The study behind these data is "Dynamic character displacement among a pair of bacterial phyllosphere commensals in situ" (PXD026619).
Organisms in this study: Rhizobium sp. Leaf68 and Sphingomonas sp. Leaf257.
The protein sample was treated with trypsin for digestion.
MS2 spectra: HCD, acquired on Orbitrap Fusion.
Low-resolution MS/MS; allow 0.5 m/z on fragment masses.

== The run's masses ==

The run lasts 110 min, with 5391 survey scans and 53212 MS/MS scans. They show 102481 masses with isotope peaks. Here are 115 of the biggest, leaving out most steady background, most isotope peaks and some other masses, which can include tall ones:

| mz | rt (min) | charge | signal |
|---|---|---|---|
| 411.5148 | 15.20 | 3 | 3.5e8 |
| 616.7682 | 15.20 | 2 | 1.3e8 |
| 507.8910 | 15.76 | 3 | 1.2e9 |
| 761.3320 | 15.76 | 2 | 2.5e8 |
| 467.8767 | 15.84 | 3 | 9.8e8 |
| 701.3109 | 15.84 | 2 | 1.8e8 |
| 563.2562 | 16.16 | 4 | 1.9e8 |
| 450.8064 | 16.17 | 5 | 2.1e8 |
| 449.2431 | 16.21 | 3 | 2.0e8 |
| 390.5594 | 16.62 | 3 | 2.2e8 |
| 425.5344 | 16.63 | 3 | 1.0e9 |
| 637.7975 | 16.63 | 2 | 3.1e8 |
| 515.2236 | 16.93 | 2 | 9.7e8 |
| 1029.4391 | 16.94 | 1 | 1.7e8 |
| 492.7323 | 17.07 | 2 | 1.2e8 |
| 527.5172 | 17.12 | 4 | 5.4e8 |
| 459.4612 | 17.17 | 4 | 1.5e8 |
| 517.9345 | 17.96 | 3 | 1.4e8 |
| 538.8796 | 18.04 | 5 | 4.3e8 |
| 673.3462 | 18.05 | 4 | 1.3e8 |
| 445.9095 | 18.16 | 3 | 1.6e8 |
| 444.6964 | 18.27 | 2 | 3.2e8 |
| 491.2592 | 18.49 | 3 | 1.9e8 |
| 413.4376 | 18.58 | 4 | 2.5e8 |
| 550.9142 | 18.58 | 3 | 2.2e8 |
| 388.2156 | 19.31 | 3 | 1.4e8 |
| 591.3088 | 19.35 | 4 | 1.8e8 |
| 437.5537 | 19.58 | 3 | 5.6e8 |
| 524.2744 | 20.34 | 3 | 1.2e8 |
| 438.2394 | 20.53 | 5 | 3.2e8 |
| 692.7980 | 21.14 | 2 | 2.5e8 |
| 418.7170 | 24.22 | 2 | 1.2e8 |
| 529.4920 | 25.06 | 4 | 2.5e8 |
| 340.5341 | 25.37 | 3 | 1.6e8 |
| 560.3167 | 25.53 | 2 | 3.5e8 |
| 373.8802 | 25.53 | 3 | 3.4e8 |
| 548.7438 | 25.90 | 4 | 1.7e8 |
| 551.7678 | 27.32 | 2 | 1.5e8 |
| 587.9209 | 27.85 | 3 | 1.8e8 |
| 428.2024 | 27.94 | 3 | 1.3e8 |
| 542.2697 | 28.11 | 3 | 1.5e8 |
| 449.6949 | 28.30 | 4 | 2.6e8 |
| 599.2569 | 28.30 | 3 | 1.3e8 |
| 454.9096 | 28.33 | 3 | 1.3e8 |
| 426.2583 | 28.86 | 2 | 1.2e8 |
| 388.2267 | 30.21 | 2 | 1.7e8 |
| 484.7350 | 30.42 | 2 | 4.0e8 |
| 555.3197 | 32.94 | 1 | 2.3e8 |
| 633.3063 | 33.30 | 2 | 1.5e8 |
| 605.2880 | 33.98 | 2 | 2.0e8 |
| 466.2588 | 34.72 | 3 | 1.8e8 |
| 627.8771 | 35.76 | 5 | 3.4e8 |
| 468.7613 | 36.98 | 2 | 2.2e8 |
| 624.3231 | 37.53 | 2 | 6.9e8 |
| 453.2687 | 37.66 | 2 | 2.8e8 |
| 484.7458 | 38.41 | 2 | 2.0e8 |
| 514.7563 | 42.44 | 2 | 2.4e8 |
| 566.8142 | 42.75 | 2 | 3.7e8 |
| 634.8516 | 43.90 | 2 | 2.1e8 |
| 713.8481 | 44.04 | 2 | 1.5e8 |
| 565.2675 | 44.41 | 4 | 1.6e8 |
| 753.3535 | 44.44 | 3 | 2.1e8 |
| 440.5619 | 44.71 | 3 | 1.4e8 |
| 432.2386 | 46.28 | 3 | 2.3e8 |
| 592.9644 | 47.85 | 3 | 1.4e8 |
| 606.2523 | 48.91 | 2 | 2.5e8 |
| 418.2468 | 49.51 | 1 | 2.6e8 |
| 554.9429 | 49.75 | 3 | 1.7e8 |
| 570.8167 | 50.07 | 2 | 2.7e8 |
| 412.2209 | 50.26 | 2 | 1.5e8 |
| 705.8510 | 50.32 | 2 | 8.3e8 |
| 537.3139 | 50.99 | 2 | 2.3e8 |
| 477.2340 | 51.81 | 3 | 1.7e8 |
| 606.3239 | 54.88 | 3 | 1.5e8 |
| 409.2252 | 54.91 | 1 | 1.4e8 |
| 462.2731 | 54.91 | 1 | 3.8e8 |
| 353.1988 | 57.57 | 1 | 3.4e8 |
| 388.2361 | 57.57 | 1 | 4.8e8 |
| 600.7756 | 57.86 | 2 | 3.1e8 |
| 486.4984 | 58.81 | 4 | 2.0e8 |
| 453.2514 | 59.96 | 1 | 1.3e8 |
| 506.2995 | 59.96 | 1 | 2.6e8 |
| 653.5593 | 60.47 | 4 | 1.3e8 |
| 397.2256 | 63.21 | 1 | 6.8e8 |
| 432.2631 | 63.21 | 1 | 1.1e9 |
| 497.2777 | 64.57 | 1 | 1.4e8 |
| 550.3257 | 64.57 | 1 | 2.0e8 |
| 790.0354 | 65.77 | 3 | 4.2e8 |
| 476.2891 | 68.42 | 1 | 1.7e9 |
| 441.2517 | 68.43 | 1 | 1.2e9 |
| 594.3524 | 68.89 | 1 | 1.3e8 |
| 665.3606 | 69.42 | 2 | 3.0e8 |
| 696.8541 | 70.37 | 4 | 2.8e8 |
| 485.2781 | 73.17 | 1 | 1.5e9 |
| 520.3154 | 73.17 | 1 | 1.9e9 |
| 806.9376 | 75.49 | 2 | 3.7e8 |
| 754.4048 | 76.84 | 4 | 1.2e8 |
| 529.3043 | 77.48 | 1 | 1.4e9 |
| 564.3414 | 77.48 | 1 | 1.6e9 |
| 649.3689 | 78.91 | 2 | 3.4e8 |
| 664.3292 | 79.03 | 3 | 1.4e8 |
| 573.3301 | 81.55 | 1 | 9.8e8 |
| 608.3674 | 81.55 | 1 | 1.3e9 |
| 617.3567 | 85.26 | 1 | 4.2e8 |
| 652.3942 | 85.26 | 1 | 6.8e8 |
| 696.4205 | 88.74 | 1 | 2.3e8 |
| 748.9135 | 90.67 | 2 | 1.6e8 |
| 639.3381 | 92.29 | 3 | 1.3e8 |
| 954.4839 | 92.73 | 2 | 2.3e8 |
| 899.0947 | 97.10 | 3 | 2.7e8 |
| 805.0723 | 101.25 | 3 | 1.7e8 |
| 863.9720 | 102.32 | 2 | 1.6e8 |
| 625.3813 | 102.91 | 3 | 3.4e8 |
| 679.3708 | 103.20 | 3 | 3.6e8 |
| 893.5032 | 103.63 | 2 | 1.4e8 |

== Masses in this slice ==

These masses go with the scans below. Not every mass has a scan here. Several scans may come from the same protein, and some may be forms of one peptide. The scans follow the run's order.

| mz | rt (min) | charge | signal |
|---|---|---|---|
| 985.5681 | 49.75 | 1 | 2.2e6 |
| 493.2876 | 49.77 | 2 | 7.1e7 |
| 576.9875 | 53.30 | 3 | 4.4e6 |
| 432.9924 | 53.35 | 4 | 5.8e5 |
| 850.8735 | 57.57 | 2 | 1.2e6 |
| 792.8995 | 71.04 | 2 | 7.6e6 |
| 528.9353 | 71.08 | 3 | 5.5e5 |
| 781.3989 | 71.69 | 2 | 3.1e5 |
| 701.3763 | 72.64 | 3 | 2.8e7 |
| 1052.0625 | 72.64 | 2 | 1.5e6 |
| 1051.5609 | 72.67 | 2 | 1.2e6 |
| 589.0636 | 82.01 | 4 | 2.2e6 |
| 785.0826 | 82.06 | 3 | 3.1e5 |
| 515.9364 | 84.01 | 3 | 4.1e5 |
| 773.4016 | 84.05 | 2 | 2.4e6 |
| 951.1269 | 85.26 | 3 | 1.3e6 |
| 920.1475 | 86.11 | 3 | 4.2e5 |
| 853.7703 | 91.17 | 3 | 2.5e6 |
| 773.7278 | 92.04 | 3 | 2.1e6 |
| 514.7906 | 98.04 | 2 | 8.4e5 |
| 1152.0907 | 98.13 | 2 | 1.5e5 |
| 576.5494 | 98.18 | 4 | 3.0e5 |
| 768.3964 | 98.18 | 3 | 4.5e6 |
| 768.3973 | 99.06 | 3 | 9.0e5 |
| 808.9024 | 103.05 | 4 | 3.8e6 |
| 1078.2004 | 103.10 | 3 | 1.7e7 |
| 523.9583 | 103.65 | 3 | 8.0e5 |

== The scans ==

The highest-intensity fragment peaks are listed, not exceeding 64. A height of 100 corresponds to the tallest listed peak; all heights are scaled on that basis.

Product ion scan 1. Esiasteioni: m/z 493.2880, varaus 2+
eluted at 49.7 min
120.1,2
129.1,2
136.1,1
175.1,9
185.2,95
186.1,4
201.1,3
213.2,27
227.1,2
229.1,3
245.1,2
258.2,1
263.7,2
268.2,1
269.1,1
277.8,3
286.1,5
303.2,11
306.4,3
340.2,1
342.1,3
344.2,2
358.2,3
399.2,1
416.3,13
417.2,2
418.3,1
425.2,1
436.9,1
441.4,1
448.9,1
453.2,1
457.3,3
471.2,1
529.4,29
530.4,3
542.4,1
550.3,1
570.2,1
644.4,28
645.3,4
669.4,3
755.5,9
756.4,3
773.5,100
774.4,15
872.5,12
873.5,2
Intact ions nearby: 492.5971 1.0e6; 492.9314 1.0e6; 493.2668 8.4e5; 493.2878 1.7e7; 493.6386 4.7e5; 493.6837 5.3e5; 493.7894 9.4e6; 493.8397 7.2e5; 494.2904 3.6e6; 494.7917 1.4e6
Fragment annotation:
y6 773.5
a2 185.2
y4 529.4
y5 644.4
b2 213.2
y6 isotope 774.4
y3 416.3
y7 872.5
y2 303.2
y1 175.1
y6-18 755.5
y2-17 286.1
y5 isotope 645.3
b4 457.3
b3 342.1
y4 isotope 530.4
y3 isotope 417.2
y7 isotope 873.5
Sequence: LVEDLIQR
ID confidence: secure, 99%
Alternative assignments: none found
From: Chaperone protein DnaK (dnaK, A0A147J436, Sphingomonas sanguinis)

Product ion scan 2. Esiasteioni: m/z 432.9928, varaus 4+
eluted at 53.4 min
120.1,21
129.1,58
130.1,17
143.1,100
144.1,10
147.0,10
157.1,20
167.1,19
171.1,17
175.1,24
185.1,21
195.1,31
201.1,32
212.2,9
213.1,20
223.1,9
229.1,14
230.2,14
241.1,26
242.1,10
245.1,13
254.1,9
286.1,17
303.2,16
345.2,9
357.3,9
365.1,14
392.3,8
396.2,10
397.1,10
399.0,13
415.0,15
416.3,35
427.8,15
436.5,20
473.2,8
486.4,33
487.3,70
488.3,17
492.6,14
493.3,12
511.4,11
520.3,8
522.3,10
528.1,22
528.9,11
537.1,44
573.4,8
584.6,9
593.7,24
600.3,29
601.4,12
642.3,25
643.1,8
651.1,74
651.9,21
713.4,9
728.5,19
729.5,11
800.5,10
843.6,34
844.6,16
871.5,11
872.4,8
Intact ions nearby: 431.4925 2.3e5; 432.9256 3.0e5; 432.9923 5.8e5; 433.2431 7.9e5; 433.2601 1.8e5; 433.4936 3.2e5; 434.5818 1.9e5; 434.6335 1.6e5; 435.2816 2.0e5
Fragment annotation:
y11^2 651.1
y4 487.3
y9^2 537.1
y3 416.3
y7 843.6
y8^2 486.4
y5 600.3
b2-18 241.1
y1 175.1
y1-18 157.1
y6 728.5
y2-17 286.1
y4 isotope 488.3
y2 303.2
y7 isotope 844.6
y5 isotope 601.4
y6 isotope 729.5
y14^2 800.5
Sequence: EEGIDLTKDKLALQR
ID confidence: secure, 99%
Alternative assignments: none found
From: Chaperone protein DnaK (dnaK, A0A147J436, Sphingomonas sanguinis)

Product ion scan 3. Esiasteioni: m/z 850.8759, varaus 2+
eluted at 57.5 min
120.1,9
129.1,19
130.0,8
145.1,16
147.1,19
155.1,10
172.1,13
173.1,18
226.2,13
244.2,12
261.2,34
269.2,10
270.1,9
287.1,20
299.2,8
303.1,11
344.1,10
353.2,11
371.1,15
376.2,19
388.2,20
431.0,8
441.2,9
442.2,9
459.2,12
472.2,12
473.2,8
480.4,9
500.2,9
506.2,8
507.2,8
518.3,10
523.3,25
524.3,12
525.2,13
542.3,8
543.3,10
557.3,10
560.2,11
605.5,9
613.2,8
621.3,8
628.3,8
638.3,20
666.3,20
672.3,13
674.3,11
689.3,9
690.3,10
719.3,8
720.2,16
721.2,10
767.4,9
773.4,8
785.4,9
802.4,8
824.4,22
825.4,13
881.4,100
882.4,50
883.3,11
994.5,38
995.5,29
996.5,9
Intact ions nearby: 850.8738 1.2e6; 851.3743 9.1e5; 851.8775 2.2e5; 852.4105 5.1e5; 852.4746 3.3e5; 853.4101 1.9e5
Fragment annotation:
y8 881.4
y8 isotope 882.4
y9 994.5
y2 261.2
y9 isotope 995.5
y4 523.3
y7 824.4
b3 287.1
y5 638.3
y1-18 129.1
y1 147.1
y3 376.2
b2 173.1
a2 145.1
y7 isotope 825.4
b5 459.2
y2-17 244.2
y4 isotope 524.3
b6 560.2
b2-18 155.1
b3-18 269.2
b4 344.1
b7-17 690.3
b6-17 543.3
F immonium 120.1
b5-17 442.2
y6 767.4
b5-18 441.2
b7-18 689.3
b6-18 542.3
y4-17 506.2
y5-17 621.3
b8-18 802.4
Sequence: ATNGDTFLGGEDFDNK
ID confidence: secure, 99%
Alternative assignments: none found
From: Chaperone protein DnaK (dnaK, A0A147J436, Sphingomonas sanguinis)

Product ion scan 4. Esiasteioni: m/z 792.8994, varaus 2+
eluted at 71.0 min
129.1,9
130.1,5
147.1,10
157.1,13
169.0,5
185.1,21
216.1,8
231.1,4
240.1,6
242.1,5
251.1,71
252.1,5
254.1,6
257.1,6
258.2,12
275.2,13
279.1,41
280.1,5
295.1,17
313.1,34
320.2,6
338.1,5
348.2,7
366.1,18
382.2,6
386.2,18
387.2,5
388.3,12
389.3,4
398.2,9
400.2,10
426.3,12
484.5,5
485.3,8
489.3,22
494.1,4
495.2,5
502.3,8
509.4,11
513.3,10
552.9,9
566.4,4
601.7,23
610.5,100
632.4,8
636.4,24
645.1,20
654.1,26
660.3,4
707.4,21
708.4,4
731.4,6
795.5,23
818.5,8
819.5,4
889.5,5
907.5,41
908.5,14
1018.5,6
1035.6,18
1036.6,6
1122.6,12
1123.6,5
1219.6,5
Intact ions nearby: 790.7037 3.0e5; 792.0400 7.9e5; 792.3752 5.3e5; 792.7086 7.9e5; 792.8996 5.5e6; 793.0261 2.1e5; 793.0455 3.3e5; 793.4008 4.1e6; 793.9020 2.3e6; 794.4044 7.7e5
Fragment annotation:
y11^2 610.5
a2 251.1
b2 279.1
y8 907.5
y12^2 654.1
y5 636.4
y4 489.3
y6 707.4
y12-18^2 645.1
y9 1035.6
b3 366.1
y8 isotope 908.5
y2 275.2
y10 1122.6
y2-17 258.2
y3 388.3
y9-18^2 509.4
y1 147.1
y7^2 398.2
y1-18 129.1
y10-18^2 552.9
b3-18 348.2
y2-18 257.1
y9-17 1018.5
y9 isotope 1036.6
y8-18 889.5
y11 1219.6
y10 isotope 1123.6
a3 338.1
y3 isotope 389.3
b6-18 660.3
y6 isotope 708.4
Sequence: DYSPSQISAFTLQK
ID confidence: secure, 99%
Alternative assignments: none found
From: Chaperone protein DnaK (dnaK, A0A147J436, Sphingomonas sanguinis)

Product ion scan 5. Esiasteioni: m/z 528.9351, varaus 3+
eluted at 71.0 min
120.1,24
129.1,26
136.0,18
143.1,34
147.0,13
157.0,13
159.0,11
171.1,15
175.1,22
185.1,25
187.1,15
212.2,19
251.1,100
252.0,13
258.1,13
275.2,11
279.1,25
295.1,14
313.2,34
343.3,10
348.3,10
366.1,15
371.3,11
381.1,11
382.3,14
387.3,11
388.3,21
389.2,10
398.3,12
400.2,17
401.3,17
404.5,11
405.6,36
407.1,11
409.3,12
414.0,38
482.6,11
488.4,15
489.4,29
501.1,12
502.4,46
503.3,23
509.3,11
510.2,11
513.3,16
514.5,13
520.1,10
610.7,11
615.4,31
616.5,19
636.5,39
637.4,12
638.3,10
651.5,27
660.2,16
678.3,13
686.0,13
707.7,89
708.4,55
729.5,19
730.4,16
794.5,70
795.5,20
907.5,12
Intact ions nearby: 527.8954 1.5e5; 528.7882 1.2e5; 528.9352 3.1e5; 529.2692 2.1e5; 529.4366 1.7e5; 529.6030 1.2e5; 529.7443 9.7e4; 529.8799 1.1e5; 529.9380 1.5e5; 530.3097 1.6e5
The same neutral mass as scan 4, in a different charge state and at about the same time. The peaks in common include that scan's b3, y1, y2, y3, y4, y5, y8 and y11^2.
Fragment annotation:
a2 251.1
y7 794.5
y5 636.5
y4 489.4
y1-18 129.1
b2 279.1
F immonium 120.1
y3 388.3
y7 isotope 795.5
Y immonium 136.0
b3 366.1
b6 678.3
y1 147.0
y8 907.5
y5 isotope 637.4
y3-17 371.3
y2 275.2
y11^2 610.7
Sequence: DYSPSQISAFTLQK
ID confidence: secure, 99%
Alternative assignments: none found
From: Chaperone protein DnaK (dnaK, A0A147J436, Sphingomonas sanguinis)

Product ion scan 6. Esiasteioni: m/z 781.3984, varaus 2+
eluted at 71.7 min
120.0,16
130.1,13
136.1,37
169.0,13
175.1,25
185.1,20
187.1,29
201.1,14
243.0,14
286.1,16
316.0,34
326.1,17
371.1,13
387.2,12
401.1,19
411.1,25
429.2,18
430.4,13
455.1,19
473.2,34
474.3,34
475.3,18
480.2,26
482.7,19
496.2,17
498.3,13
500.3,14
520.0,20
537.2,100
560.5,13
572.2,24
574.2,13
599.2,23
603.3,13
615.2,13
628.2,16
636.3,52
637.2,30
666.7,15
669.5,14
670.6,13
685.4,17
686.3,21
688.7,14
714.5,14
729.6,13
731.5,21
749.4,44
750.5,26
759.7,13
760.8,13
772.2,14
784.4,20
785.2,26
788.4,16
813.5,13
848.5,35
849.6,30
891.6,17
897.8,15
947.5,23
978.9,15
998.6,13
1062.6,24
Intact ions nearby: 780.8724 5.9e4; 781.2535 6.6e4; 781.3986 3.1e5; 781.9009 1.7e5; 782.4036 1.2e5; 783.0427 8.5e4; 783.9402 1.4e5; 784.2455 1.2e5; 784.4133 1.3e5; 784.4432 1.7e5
Fragment annotation:
y5 537.2
y6 636.3
y7 749.4
y8 848.5
b3 316.0
y9^2 474.3
b2 187.1
y4 480.2
y7 isotope 750.5
y1 175.1
b4-18 411.1
y10 1062.6
y9 947.5
a4 401.1
b4 429.2
b5 500.3
b8 813.5
b6 615.2
b2-18 169.0
Sequence: ADEIADVVLVGGM[+15.9949]TR
ID confidence: secure, 99%
Alternative assignments: none found
From: Chaperone protein DnaK (dnaK, A0A147J436, Sphingomonas sanguinis)

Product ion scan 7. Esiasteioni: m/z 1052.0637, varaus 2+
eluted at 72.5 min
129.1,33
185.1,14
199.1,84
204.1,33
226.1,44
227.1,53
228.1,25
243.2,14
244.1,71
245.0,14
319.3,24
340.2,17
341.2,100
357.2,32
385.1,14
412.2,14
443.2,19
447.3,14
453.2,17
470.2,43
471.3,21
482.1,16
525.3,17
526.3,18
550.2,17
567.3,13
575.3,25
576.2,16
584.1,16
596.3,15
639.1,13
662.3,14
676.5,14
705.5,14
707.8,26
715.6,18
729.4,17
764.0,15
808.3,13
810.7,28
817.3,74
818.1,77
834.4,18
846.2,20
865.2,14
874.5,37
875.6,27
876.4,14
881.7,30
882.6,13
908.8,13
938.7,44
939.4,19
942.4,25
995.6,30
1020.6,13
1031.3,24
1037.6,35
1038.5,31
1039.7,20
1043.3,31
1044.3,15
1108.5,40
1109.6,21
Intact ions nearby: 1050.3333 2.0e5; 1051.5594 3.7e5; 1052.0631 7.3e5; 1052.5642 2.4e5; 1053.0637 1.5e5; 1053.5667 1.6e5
Fragment annotation:
b3 341.2
a2 199.1
y7 or y16^2 817.3
b2 227.1
y18^2 938.7
b4 470.2
y10 1108.5
y8 874.5
y9 1037.6
y1-18 129.1
y2 204.1
y17^2 or b9 881.7
y5 575.3
y3 319.3
y10 isotope 1109.6
b5-17 550.2
b4-17 453.2
y4 447.3
y9-17 1020.6
b5 567.3
Sequence: IINEPTAAALAYGLEKQDGK via the M+1 peak
ID confidence: secure, 99%
Alternative assignments: none found
From: Chaperone protein DnaK (dnaK, A0A147J436, Sphingomonas sanguinis)

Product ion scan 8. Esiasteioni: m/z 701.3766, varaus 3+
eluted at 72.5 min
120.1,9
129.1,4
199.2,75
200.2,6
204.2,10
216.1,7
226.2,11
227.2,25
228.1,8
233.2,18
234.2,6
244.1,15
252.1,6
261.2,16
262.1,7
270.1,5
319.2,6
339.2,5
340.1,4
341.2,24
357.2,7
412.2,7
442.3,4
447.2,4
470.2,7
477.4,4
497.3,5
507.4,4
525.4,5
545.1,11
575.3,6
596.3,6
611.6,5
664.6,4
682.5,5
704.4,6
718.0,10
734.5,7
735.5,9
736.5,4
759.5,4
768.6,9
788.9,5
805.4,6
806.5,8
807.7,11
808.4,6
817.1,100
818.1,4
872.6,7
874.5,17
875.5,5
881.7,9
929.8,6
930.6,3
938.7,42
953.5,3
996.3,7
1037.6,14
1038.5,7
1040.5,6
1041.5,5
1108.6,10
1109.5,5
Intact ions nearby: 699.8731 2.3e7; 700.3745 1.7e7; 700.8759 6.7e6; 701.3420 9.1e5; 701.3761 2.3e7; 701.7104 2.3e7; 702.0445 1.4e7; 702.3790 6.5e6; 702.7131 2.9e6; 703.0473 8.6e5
Fragment annotation:
y16^2 817.1
a2 199.2
y18^2 938.7
b2 227.2
b3 341.2
y8 874.5
y9 1037.6
y16^3 545.1
y2 204.2
y10 1108.6
y14^2 718.0
y15^2 768.6
y17^2 881.7
y9 isotope 1038.5
b4 470.2
y6 704.4
y5 575.3
y3 319.2
y10 isotope 1109.5
y8 isotope 875.5
y13^2 682.5
y11^2 611.6
a4 442.3
y4 447.2
y1-18 129.1
Sequence: IINEPTAAALAYGLEKQDGK
ID confidence: secure, 99%
Alternative assignments: none found
From: Chaperone protein DnaK (dnaK, A0A147J436, Sphingomonas sanguinis)

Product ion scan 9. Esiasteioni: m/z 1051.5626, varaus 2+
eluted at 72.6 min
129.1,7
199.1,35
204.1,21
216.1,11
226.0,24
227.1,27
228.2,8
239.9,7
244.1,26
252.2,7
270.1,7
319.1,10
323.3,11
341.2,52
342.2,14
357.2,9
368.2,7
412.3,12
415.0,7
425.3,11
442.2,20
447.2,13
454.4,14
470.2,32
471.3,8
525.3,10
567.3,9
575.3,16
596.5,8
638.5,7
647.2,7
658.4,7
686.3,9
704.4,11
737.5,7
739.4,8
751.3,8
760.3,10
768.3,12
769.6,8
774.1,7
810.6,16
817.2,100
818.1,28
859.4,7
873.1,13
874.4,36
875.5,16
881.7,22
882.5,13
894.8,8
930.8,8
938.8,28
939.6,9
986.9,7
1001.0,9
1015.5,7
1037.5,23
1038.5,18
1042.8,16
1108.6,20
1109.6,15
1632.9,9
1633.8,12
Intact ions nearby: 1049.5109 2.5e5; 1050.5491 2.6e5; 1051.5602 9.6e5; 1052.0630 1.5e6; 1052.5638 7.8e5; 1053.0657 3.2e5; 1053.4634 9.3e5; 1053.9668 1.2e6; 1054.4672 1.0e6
Same neutral mass as scan 8, in a different charge state and at about the same time. Recurring here: that scan's y4, y5, y6, y8, y9, y10, y15^2 and y18^2.
Fragment annotation:
y16^2 or y7 817.2
b3 341.2
y8 874.4
a2 199.1
b4 470.2
y18^2 938.8
b2 227.1
y9 1037.5
y2 204.1
y10 1108.6
a4 442.2
y9 isotope 1038.5
y8 isotope 875.5
prec-18^2 1042.8
y5 575.3
y10 isotope 1109.6
y4 447.2
y15^2 768.3
y16 isotope 1633.8
b3-18 323.3
y6 704.4
y3 319.1
y6-18 686.3
y16 1632.9
b5 567.3
b7 739.4
b4 isotope 471.3
y1-18 129.1
y12^2 647.2
Sequence: IINEPTAAALAYGLEKQDGK
ID confidence: secure, 99%
Alternative assignments: none found
From: Chaperone protein DnaK (dnaK, A0A147J436, Sphingomonas sanguinis)

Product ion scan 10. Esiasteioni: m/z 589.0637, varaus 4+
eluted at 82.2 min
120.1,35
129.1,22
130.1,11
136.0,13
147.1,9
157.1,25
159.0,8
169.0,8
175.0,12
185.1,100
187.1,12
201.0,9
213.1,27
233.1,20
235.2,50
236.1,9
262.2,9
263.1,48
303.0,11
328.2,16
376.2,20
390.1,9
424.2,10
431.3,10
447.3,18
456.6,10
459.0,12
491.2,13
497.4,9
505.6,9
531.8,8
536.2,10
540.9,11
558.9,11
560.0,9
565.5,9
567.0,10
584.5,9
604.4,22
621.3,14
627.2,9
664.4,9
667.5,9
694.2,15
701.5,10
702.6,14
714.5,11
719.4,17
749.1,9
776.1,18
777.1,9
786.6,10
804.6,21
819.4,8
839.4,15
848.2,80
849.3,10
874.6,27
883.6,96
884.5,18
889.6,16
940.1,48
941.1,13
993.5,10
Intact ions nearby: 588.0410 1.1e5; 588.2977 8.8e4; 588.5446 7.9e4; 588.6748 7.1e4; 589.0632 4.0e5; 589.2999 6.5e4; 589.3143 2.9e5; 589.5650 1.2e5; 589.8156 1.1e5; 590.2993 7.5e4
Fragment annotation:
a2 185.1
y16^2 883.6
y15^2 848.2
y17^2 940.1
F immonium 120.1
b2 213.1
y5 604.4
y14^2 804.6
a4 447.3
y13^2 776.1
y6 719.4
b3 328.2
y8 889.6
y12^2 702.6
y4 491.2
y1 147.1
y3 390.1
y2 262.2
Sequence: IVDFLASGFQKEEGIDLTKDK
ID confidence: secure, 99%
Alternative assignments: none found
From: Chaperone protein DnaK (dnaK, A0A147J436, Sphingomonas sanguinis)

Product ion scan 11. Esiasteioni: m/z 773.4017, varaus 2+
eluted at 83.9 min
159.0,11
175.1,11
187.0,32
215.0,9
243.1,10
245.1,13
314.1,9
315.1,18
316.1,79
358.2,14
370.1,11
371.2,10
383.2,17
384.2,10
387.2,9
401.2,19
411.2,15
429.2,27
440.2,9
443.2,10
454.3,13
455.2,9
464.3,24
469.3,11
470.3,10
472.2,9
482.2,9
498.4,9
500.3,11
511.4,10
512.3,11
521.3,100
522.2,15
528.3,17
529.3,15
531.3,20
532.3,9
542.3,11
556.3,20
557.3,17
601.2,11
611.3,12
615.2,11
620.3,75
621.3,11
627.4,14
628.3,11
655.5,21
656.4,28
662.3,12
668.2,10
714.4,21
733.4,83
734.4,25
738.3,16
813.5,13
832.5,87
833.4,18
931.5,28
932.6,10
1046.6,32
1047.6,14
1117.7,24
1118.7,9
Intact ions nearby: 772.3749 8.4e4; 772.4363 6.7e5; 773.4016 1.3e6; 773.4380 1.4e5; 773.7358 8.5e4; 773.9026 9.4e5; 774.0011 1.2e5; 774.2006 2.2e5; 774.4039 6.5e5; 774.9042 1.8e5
Against scan 6, this peptide measures about 15.99 Da lighter. Shared peaks include scan 6's b2, b3, b4, b5, b6, b8 and y1. Moved by the same mass: that scan's y4 to 464.3, y5 to 521.3, y6 to 620.3, y7 to 733.4, y8 to 832.5.
Fragment annotation:
y5 521.3
y8 832.5
y7 733.4
b3 316.1
y6 620.3
b2 187.0
y10 1046.6
y9 931.5
b4 429.2
y7 isotope 734.4
y11 1117.7
y4 464.3
b7 714.4
a4 401.2
y8 isotope 833.4
b4-18 411.2
y5 isotope 522.2
y10 isotope 1047.6
b8 813.5
y1 175.1
b6 615.2
a2 159.0
y6 isotope 621.3
b5 500.3
y9 isotope 932.6
b5-18 482.2
y11 isotope 1118.7
a5 472.2
Sequence: ADEIADVVLVGGMTR
ID confidence: secure, 99%
Alternative assignments: none found
From: Chaperone protein DnaK (dnaK, A0A147J436, Sphingomonas sanguinis)

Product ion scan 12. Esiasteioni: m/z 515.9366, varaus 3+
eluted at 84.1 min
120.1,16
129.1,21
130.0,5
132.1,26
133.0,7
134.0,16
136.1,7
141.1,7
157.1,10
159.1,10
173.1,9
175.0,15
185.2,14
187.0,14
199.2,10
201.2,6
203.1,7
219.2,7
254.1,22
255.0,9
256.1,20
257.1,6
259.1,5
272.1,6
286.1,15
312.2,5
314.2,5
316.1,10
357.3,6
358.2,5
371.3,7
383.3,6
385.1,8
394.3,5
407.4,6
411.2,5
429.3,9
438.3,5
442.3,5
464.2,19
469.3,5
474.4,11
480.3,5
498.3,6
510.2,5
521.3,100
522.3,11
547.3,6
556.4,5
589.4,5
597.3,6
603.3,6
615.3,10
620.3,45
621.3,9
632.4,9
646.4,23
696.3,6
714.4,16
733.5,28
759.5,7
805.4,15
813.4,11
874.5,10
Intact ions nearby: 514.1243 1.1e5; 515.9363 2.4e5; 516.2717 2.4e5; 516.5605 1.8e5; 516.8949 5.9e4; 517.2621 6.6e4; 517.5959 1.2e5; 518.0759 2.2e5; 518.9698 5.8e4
Same neutral mass as scan 11, in a different charge state and at about the same time. The peaks in common include scan 11's b6, b7, b8, y1, y4, y5, y6 and y7.
Fragment annotation:
y5 521.3
y6 620.3
y7 733.5
y4 464.2
b7 714.4
y1 175.0
b2 187.0
b8 813.4
y5 isotope 522.3
y1-18 157.1
a2 159.1
b3 316.1
b6 615.3
b4 429.3
y6 isotope 621.3
y6-17 603.3
b6-18 597.3
y2-17 259.1
b4-18 411.2
Sequence: ADEIADVVLVGGMTR
ID confidence: secure, 99%
Alternative assignments: none found
From: Chaperone protein DnaK (dnaK, A0A147J436, Sphingomonas sanguinis)

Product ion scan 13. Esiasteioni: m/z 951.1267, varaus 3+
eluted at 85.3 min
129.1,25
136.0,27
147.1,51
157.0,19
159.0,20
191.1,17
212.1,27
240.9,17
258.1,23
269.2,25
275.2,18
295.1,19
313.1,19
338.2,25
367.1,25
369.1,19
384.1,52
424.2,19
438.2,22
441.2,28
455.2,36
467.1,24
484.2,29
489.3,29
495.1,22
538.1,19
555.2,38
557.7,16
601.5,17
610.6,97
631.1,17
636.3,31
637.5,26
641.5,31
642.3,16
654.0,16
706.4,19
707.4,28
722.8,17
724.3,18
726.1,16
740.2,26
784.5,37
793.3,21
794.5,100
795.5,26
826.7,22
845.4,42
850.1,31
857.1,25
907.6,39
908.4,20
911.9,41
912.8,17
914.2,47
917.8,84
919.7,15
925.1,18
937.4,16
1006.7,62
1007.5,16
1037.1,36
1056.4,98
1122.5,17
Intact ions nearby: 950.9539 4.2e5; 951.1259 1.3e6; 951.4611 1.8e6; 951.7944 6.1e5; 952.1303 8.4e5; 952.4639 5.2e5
Fragment annotation:
y7 794.5
y20^2 1056.4
y11^2 610.6
y26^3 917.8
y19^2 1006.7
y1 147.1
y17^2 914.2
y8 907.6
b6 555.2
y5 636.3
y4 489.3
b5 484.2
y6 707.4
Y immonium 136.0
y7 isotope 795.5
y1-18 129.1
y15^2 857.1
W immonium 159.0
y8 isotope 908.4
b3-17 295.1
b4 369.1
y2 275.2
b7-17 724.3
y10 1122.5
b9-17 937.4
y12^2 654.0
Sequence: [+43.0058]-GPNGDAWVNAGGKDYSPSQISAFTLQK
ID confidence: outside chance, 30%
Alternative assignments: none found
From: Chaperone protein DnaK (dnaK, A0A147J436, Sphingomonas sanguinis), if the peptide is right

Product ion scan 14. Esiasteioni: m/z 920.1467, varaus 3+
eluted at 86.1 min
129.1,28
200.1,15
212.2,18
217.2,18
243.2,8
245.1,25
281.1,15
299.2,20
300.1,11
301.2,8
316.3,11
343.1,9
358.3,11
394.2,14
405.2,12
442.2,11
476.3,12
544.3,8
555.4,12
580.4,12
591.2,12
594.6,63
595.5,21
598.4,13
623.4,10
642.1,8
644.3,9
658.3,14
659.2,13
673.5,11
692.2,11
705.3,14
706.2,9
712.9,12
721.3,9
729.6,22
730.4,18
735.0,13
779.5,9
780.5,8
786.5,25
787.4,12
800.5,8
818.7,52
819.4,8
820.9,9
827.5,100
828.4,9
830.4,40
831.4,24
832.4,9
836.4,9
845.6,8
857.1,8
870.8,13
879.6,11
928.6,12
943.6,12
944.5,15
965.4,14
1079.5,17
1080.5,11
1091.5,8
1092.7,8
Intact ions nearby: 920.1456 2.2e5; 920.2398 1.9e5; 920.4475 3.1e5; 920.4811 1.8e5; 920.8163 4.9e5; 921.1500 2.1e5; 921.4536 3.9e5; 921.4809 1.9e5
Fragment annotation:
y11^2 594.6
y8 830.4
y1-18 129.1
b15^2 786.5
y8 isotope 831.4
b2 200.1
y6 658.3
b18^2 965.4
y9 943.6
b5 555.4
b9 928.6
b4 442.2
b12^2 623.4
b8 800.5
Sequence: AKIELSSAQSTEVNLPFITADQNGPK
ID confidence: secure, 99%
Alternative assignments: none found
From: Chaperone protein DnaK (dnaK, A0A147J436, Sphingomonas sanguinis)

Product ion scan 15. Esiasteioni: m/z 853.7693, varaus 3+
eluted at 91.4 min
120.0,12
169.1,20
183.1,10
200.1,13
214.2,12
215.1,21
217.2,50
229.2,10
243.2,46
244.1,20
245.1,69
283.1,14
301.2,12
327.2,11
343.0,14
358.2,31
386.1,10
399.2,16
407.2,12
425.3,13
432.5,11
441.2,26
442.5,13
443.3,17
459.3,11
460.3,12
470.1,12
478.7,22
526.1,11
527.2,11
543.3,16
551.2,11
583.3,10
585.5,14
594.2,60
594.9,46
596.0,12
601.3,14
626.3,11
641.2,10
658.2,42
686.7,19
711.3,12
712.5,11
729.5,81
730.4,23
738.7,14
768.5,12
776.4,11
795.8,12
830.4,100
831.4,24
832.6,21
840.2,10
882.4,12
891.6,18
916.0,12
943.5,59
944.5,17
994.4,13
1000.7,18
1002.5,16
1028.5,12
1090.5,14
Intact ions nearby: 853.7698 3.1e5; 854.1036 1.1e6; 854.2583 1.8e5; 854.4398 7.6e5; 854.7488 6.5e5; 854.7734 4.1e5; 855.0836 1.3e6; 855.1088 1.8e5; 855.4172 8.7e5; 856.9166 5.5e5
Compared with scan 14, the neutral mass is about 199.13 Da lighter. Shared peaks include that scan's y6, y8, y9 and y11^2. Moved by the same mass: scan 14's b4 to 243.2 (b2 here), b8 to 601.3 (b6 here).
Fragment annotation:
y8 830.4
b7 or y7 729.5
y11^2 594.2
y9 943.5
b2 243.2
y6 658.2
y8 isotope 831.4
a2 215.1
b4 443.3
y9 isotope 944.5
y5 543.3
b6 601.3
y10 1090.5
b4-18 425.3
y3 301.2
y17^2 or b17^2 916.0
F immonium 120.0
b10-18 1028.5
Sequence: IELSSAQSTEVNLPFITADQNGPK
ID confidence: secure, 99%
Alternative assignments: none found
From: Chaperone protein DnaK (dnaK, A0A147J436, Sphingomonas sanguinis)

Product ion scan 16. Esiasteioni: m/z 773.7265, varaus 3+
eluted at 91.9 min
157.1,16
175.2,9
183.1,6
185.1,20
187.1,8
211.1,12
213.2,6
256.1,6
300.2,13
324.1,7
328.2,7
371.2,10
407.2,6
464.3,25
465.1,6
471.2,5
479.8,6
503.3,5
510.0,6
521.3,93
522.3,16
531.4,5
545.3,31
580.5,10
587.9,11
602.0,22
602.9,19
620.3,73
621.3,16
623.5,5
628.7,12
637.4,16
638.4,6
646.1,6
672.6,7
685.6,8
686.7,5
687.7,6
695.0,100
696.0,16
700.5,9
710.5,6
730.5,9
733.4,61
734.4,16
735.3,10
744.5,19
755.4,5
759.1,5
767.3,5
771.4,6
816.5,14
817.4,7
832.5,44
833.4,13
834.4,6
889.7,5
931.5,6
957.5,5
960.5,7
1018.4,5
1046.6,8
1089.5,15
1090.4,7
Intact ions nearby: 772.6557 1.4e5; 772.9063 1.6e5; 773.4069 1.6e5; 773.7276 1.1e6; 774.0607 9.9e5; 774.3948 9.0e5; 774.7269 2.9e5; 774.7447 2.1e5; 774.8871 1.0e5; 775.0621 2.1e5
Relative to scan 11, this peptide measures about 773.37 Da heavier. Recurring here: scan 11's y1, y4, y5, y6, y7, y8, y9 and y10. Shifted by that mass: scan 11's b2 to 960.5 (b10 here), b3 to 1089.5 (b11 here).
Fragment annotation:
b14^2 695.0
y5 521.3
y6 620.3
y7 733.4
y8 832.5
b11^2 545.3
y4 464.3
b12^2 602.0
b2 185.1
b15^2 744.5
b13^2 637.4
y5 isotope 522.3
y1-18 or a2 157.1
y6 isotope 621.3
y7 isotope 734.4
b11 1089.5
y8 isotope 833.4
b4 371.2
y1 175.2
y10 1046.6
b11 isotope 1090.4
b10 960.5
y4 isotope 465.1
b3 256.1
y9 931.5
y3 407.2
y5-18 503.3
Sequence: ALADAGM[+15.9949]KADEIADVVLVGGMTR
ID confidence: secure, 99%
Alternative assignments: none found
From: Chaperone protein DnaK (dnaK, A0A147J436, Sphingomonas sanguinis)

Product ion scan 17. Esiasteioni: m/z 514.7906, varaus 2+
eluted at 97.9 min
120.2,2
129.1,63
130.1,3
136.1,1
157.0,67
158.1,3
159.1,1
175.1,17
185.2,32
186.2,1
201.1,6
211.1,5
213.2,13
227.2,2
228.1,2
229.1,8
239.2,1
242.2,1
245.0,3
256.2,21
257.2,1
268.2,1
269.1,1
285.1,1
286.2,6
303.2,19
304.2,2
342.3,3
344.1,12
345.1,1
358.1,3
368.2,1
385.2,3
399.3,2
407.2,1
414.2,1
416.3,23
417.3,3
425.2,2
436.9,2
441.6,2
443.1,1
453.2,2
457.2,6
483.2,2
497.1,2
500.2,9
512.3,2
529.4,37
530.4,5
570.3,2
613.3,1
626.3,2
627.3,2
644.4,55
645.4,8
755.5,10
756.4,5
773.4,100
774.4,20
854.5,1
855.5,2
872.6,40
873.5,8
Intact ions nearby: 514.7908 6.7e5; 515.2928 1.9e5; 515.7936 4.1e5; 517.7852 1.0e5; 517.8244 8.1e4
Relative to scan 1, the neutral mass is about 43.01 Da heavier. The peaks in common include scan 1's y1, y2, y3, y4, y5, y6 and y7. Moved by the same mass: that scan's b2 to 256.2, b3 to 385.2, b4 to 500.2.
Fragment annotation:
y6 773.4
b1 157.0
a1 129.1
y5 644.4
y7 872.6
y4 529.4
y3 416.3
b2 256.2
y6 isotope 774.4
y2 303.2
y1 175.1
y6-18 755.5
b4 500.2
y7 isotope 873.5
y5 isotope 645.4
y2-17 286.2
y4 isotope 530.4
y3 isotope 417.3
b3 385.2
y3-17 399.3
y7^2 436.9
b4-17 483.2
y5-17 627.3
Sequence: [+43.0058]-LVEDLIQR
ID confidence: probable, 85%
Alternative assignments: none found
From: Chaperone protein DnaK (dnaK, A0A147J436, Sphingomonas sanguinis)

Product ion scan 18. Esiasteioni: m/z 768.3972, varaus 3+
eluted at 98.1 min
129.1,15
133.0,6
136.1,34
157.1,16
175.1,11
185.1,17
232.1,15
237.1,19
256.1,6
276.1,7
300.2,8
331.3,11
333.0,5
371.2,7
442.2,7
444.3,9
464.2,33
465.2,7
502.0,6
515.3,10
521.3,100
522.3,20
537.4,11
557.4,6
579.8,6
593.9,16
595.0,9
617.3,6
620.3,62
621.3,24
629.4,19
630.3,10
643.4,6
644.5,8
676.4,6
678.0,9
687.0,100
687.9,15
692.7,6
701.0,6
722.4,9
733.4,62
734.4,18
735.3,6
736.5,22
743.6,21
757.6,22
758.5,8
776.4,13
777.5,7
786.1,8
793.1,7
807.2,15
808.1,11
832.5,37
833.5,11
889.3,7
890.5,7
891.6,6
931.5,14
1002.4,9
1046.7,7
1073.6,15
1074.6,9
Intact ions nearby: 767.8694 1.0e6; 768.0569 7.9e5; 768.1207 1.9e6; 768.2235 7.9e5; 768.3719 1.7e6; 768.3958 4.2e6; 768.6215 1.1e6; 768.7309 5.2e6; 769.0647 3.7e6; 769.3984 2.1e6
Against scan 16, this peptide measures about 15.99 Da lighter. The peaks in common include that scan's b4, y1, y4, y5, y6, y7, y8 and y10. Moved by the same mass, divided by the ion's charge: scan 16's b11 to 1073.6, b11^2 to 537.4, b12^2 to 593.9, b13^2 to 629.4, b14^2 to 687.0.
Fragment annotation:
y5 521.3
b14^2 687.0
y7 733.4
y6 620.3
y8 832.5
y4 464.2
y6 isotope 621.3
b15^2 736.5
y5 isotope 522.3
b13^2 629.4
y7 isotope 734.4
b2 185.1
y1-18 or a2 157.1
b12^2 593.9
b11 1073.6
y9 or y18^2 931.5
b11^2 537.4
y1 175.1
y8 isotope 833.5
b11 isotope 1074.6
b16^2 786.1
b4 371.2
y10 1046.7
y2 276.1
b5 442.2
y4 isotope 465.2
b3 256.1
Sequence: ALADAGMKADEIADVVLVGGMTR
ID confidence: secure, 99%
Alternative assignments: none found
From: Chaperone protein DnaK (dnaK, A0A147J436, Sphingomonas sanguinis)

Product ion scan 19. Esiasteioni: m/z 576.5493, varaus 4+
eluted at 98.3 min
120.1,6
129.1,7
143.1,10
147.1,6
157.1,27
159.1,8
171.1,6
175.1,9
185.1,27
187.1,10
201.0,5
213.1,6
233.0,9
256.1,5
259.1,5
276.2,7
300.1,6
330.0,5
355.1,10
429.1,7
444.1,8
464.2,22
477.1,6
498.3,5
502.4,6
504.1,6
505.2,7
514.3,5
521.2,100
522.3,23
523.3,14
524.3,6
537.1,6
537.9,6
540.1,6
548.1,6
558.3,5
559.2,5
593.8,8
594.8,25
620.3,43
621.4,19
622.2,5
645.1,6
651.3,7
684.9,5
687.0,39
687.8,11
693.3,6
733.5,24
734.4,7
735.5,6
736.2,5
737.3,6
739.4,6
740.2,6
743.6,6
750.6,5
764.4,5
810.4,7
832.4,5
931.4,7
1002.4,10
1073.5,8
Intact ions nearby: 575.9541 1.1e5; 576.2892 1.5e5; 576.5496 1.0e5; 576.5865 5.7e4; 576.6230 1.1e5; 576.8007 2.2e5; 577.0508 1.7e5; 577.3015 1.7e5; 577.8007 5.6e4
The same neutral mass as scan 18, at another charge and at about the same time. The peaks in common include that scan's b12^2, b14^2, y1, y2, y4, y5, y6 and y7.
Fragment annotation:
y5 521.2
y6 620.3
b14^2 687.0
b2 185.1
y1-18 or a2 157.1
y7 733.5
y5 isotope 522.3
y4 464.2
y6 isotope 621.4
y1 175.1
b12^2 593.8
b11 1073.5
y7 isotope 734.4
y2 276.2
b3 256.1
Sequence: ALADAGMKADEIADVVLVGGMTR
ID confidence: secure, 99%
Alternative assignments: none found
From: Chaperone protein DnaK (dnaK, A0A147J436, Sphingomonas sanguinis)

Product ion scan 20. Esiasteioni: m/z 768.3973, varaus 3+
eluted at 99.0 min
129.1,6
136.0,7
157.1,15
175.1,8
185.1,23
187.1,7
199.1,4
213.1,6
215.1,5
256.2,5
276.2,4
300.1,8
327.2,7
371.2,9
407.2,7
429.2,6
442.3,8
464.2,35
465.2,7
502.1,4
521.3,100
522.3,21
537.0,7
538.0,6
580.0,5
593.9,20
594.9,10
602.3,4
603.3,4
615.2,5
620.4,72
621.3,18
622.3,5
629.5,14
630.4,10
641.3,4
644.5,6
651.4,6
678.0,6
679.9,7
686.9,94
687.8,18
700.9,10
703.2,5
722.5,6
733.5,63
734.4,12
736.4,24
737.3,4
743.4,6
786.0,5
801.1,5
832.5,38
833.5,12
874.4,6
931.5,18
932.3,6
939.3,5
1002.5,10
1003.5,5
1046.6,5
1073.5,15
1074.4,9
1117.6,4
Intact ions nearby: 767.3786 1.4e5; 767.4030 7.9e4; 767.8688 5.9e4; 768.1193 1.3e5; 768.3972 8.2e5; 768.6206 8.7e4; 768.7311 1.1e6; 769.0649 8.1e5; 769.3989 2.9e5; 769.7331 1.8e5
The same precursor as scan 18. The peaks in common include that scan's y1, y2, y4, y5, y6, y7, y8 and y10.
Fragment annotation:
y5 521.3
b14^2 686.9
y6 620.4
y7 733.5
y8 832.5
y4 464.2
b15^2 736.4
b2 185.1
y5 isotope 522.3
b12^2 593.9
y9 or y18^2 931.5
y6 isotope 621.3
b11 1073.5
y1-18 or a2 157.1
b13^2 629.5
y7 isotope 734.4
y8 isotope 833.5
b11 isotope 1074.4
b4 371.2
y1 175.1
b5 442.3
y3 407.2
y4 isotope 465.2
b3 256.2
b16^2 786.0
y10 1046.6
y2 276.2
y11 1117.6
Sequence: ALADAGMKADEIADVVLVGGMTR
ID confidence: secure, 99%
Alternative assignments: none found
From: Chaperone protein DnaK (dnaK, A0A147J436, Sphingomonas sanguinis)

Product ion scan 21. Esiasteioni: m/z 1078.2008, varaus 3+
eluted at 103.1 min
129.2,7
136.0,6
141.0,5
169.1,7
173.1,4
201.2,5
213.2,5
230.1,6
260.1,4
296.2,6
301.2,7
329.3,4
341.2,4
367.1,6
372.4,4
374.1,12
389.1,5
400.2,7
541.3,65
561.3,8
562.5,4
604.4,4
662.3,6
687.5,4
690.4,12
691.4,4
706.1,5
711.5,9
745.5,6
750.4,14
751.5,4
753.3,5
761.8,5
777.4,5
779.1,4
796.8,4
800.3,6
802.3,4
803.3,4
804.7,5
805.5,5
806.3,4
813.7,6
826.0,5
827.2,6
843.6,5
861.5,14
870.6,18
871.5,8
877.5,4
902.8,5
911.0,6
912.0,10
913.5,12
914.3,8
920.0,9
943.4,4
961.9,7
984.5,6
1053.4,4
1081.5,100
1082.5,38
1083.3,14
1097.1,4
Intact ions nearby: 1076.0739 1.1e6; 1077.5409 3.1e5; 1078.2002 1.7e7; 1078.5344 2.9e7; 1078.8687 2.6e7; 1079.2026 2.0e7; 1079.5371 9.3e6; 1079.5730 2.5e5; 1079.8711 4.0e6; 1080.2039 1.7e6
Fragment annotation:
y9 1081.5
y9^2 541.3
y9 isotope 1082.5
b16^2 870.6
y6 750.4
b16-18^2 861.5
y3 374.1
y7 913.5
b6 690.4
b17^2 920.0
b13-18^2 711.5
b5 561.3
y7 isotope 914.3
Y immonium 136.0
y8 984.5
b7 777.4
b9 1053.4
b6 isotope 691.4
y6 isotope 751.5
b2 260.1
Sequence: MKETAESYLGETVTQAVITVPAYFNDAQR
ID confidence: probable, 90%
Alternative assignments: none found
From: Chaperone protein DnaK (dnaK, A0A147J436, Sphingomonas sanguinis)

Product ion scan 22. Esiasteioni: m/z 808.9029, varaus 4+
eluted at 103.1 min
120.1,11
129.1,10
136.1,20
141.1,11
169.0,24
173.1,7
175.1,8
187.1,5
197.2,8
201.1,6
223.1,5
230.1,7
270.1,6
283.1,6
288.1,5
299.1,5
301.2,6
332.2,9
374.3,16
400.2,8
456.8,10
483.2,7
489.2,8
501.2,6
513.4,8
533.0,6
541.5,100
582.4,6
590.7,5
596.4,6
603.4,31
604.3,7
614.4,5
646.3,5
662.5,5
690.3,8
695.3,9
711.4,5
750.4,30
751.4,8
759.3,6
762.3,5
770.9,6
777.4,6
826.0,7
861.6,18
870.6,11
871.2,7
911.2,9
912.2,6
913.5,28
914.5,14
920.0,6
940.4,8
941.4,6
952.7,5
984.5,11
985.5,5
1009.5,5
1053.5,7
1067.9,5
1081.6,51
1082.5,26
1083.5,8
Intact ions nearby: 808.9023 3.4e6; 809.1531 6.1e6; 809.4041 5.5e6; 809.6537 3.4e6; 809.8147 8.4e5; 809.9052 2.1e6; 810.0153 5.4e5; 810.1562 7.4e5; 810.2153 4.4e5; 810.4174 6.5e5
Same neutral mass as scan 21, at another charge and at about the same time. Recurring here: that scan's b16^2, b17^2, y3, y6, y7, y8, y9 and y9^2.
Fragment annotation:
y9^2 541.5
y9 1081.6
y5 603.4
y6 750.4
y7 913.5
y9 isotope 1082.5
Y immonium 136.1
b16-18^2 861.6
y3 374.3
y7 isotope 914.5
F immonium 120.1
b16^2 870.6
y8 984.5
b17-18^2 911.2
b6 690.3
b8 940.4
y6 isotope 751.4
y1 175.1
y4 489.2
b9 1053.5
y5 isotope 604.3
b14^2 770.9
b7-18 759.3
b17^2 920.0
b7 777.4
b8 isotope 941.4
y8 isotope 985.5
Sequence: MKETAESYLGETVTQAVITVPAYFNDAQR
ID confidence: secure, 99%
Alternative assignments: none found
From: Chaperone protein DnaK (dnaK, A0A147J436, Sphingomonas sanguinis)

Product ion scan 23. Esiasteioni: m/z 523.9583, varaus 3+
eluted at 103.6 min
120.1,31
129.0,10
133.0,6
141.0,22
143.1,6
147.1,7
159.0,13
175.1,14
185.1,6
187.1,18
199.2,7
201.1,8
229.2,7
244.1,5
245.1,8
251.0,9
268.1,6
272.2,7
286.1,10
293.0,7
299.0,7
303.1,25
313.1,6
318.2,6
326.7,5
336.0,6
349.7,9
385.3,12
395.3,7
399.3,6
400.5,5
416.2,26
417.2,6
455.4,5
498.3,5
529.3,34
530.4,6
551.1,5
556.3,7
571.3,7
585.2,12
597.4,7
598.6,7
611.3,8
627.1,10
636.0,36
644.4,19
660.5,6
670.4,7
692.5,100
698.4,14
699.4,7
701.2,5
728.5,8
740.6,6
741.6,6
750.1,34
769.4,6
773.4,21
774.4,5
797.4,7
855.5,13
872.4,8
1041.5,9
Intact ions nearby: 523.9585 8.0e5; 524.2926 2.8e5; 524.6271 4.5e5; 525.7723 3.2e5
Relative to scan 1, the neutral mass is about 584.29 Da heavier. The peaks in common include that scan's y1, y2, y3, y4, y5, y6 and y7. Moved by the same mass: scan 1's b2 to 797.4 (b7 here), b4 to 1041.5 (b9 here).
Fragment annotation:
y11^2 692.5
y10^2 636.0
y12^2 750.1
y4 529.3
y3 416.2
y2 303.1
y6 773.4
y5 644.4
b2 187.1
b6 or b12^2 698.4
y1 175.1
a2 159.0
b5 585.2
y2-17 286.1
y10-18^2 627.1
b6^2 349.7
b9 1041.5
y7 872.4
b7 797.4
a3 272.2
y9^2 571.3
y3 isotope 417.2
y4 isotope 530.4
y6 isotope 774.4
Sequence: ADLERLVEDLIQR
ID confidence: secure, 99%
Alternative assignments: none found
From: Chaperone protein DnaK (dnaK, A0A147J436, Sphingomonas sanguinis)

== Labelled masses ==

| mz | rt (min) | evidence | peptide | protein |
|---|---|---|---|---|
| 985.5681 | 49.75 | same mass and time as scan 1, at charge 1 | LVEDLIQR | dnaK |
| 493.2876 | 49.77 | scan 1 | LVEDLIQR | dnaK |
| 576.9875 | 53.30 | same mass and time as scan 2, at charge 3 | EEGIDLTKDKLALQR | dnaK |
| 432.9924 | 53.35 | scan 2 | EEGIDLTKDKLALQR | dnaK |
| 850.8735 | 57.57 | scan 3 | ATNGDTFLGGEDFDNK | dnaK |
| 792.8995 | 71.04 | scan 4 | DYSPSQISAFTLQK | dnaK |
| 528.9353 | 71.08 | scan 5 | DYSPSQISAFTLQK | dnaK |
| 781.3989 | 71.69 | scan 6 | ADEIADVVLVGGM[+15.9949]TR | dnaK |
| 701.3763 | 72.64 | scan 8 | IINEPTAAALAYGLEKQDGK | dnaK |
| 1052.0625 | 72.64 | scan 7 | IINEPTAAALAYGLEKQDGK via the M+1 peak | dnaK |
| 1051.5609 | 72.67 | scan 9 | IINEPTAAALAYGLEKQDGK | dnaK |
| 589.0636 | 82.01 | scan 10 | IVDFLASGFQKEEGIDLTKDK | dnaK |
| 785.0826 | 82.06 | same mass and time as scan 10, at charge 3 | IVDFLASGFQKEEGIDLTKDK | dnaK |
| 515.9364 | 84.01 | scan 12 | ADEIADVVLVGGMTR | dnaK |
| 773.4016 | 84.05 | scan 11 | ADEIADVVLVGGMTR | dnaK |
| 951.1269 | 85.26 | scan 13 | [+43.0058]-GPNGDAWVNAGGKDYSPSQISAFTLQK (only a guess) | dnaK, if the peptide is right |
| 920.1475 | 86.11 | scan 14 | AKIELSSAQSTEVNLPFITADQNGPK | dnaK |
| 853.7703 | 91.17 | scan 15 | IELSSAQSTEVNLPFITADQNGPK | dnaK |
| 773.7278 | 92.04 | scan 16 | ALADAGM[+15.9949]KADEIADVVLVGGMTR | dnaK |
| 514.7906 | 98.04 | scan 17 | [+43.0058]-LVEDLIQR | dnaK |
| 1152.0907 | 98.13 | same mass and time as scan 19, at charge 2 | ALADAGMKADEIADVVLVGGMTR | dnaK |
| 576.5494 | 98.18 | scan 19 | ALADAGMKADEIADVVLVGGMTR | dnaK |
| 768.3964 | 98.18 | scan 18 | ALADAGMKADEIADVVLVGGMTR | dnaK |
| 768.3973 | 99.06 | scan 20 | ALADAGMKADEIADVVLVGGMTR | dnaK |
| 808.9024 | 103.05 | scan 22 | MKETAESYLGETVTQAVITVPAYFNDAQR | dnaK |
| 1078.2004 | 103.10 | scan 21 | MKETAESYLGETVTQAVITVPAYFNDAQR | dnaK |
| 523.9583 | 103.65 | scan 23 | ADLERLVEDLIQR | dnaK |

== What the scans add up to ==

- Scans 1, 2, 3, 4, 5, 6, 7, 8, 9, 10, 11, 12, 14, 15, 16, 17, 18, 19, 20, 21, 22 and 23: 12 peptides of Chaperone protein DnaK (dnaK, A0A147J436, Sphingomonas sanguinis). These scans cover residues 109-151, 168-187, 215-256, 264-289, 298-310 and 318-340 of its 632 residues. Scan 13 may belong here too.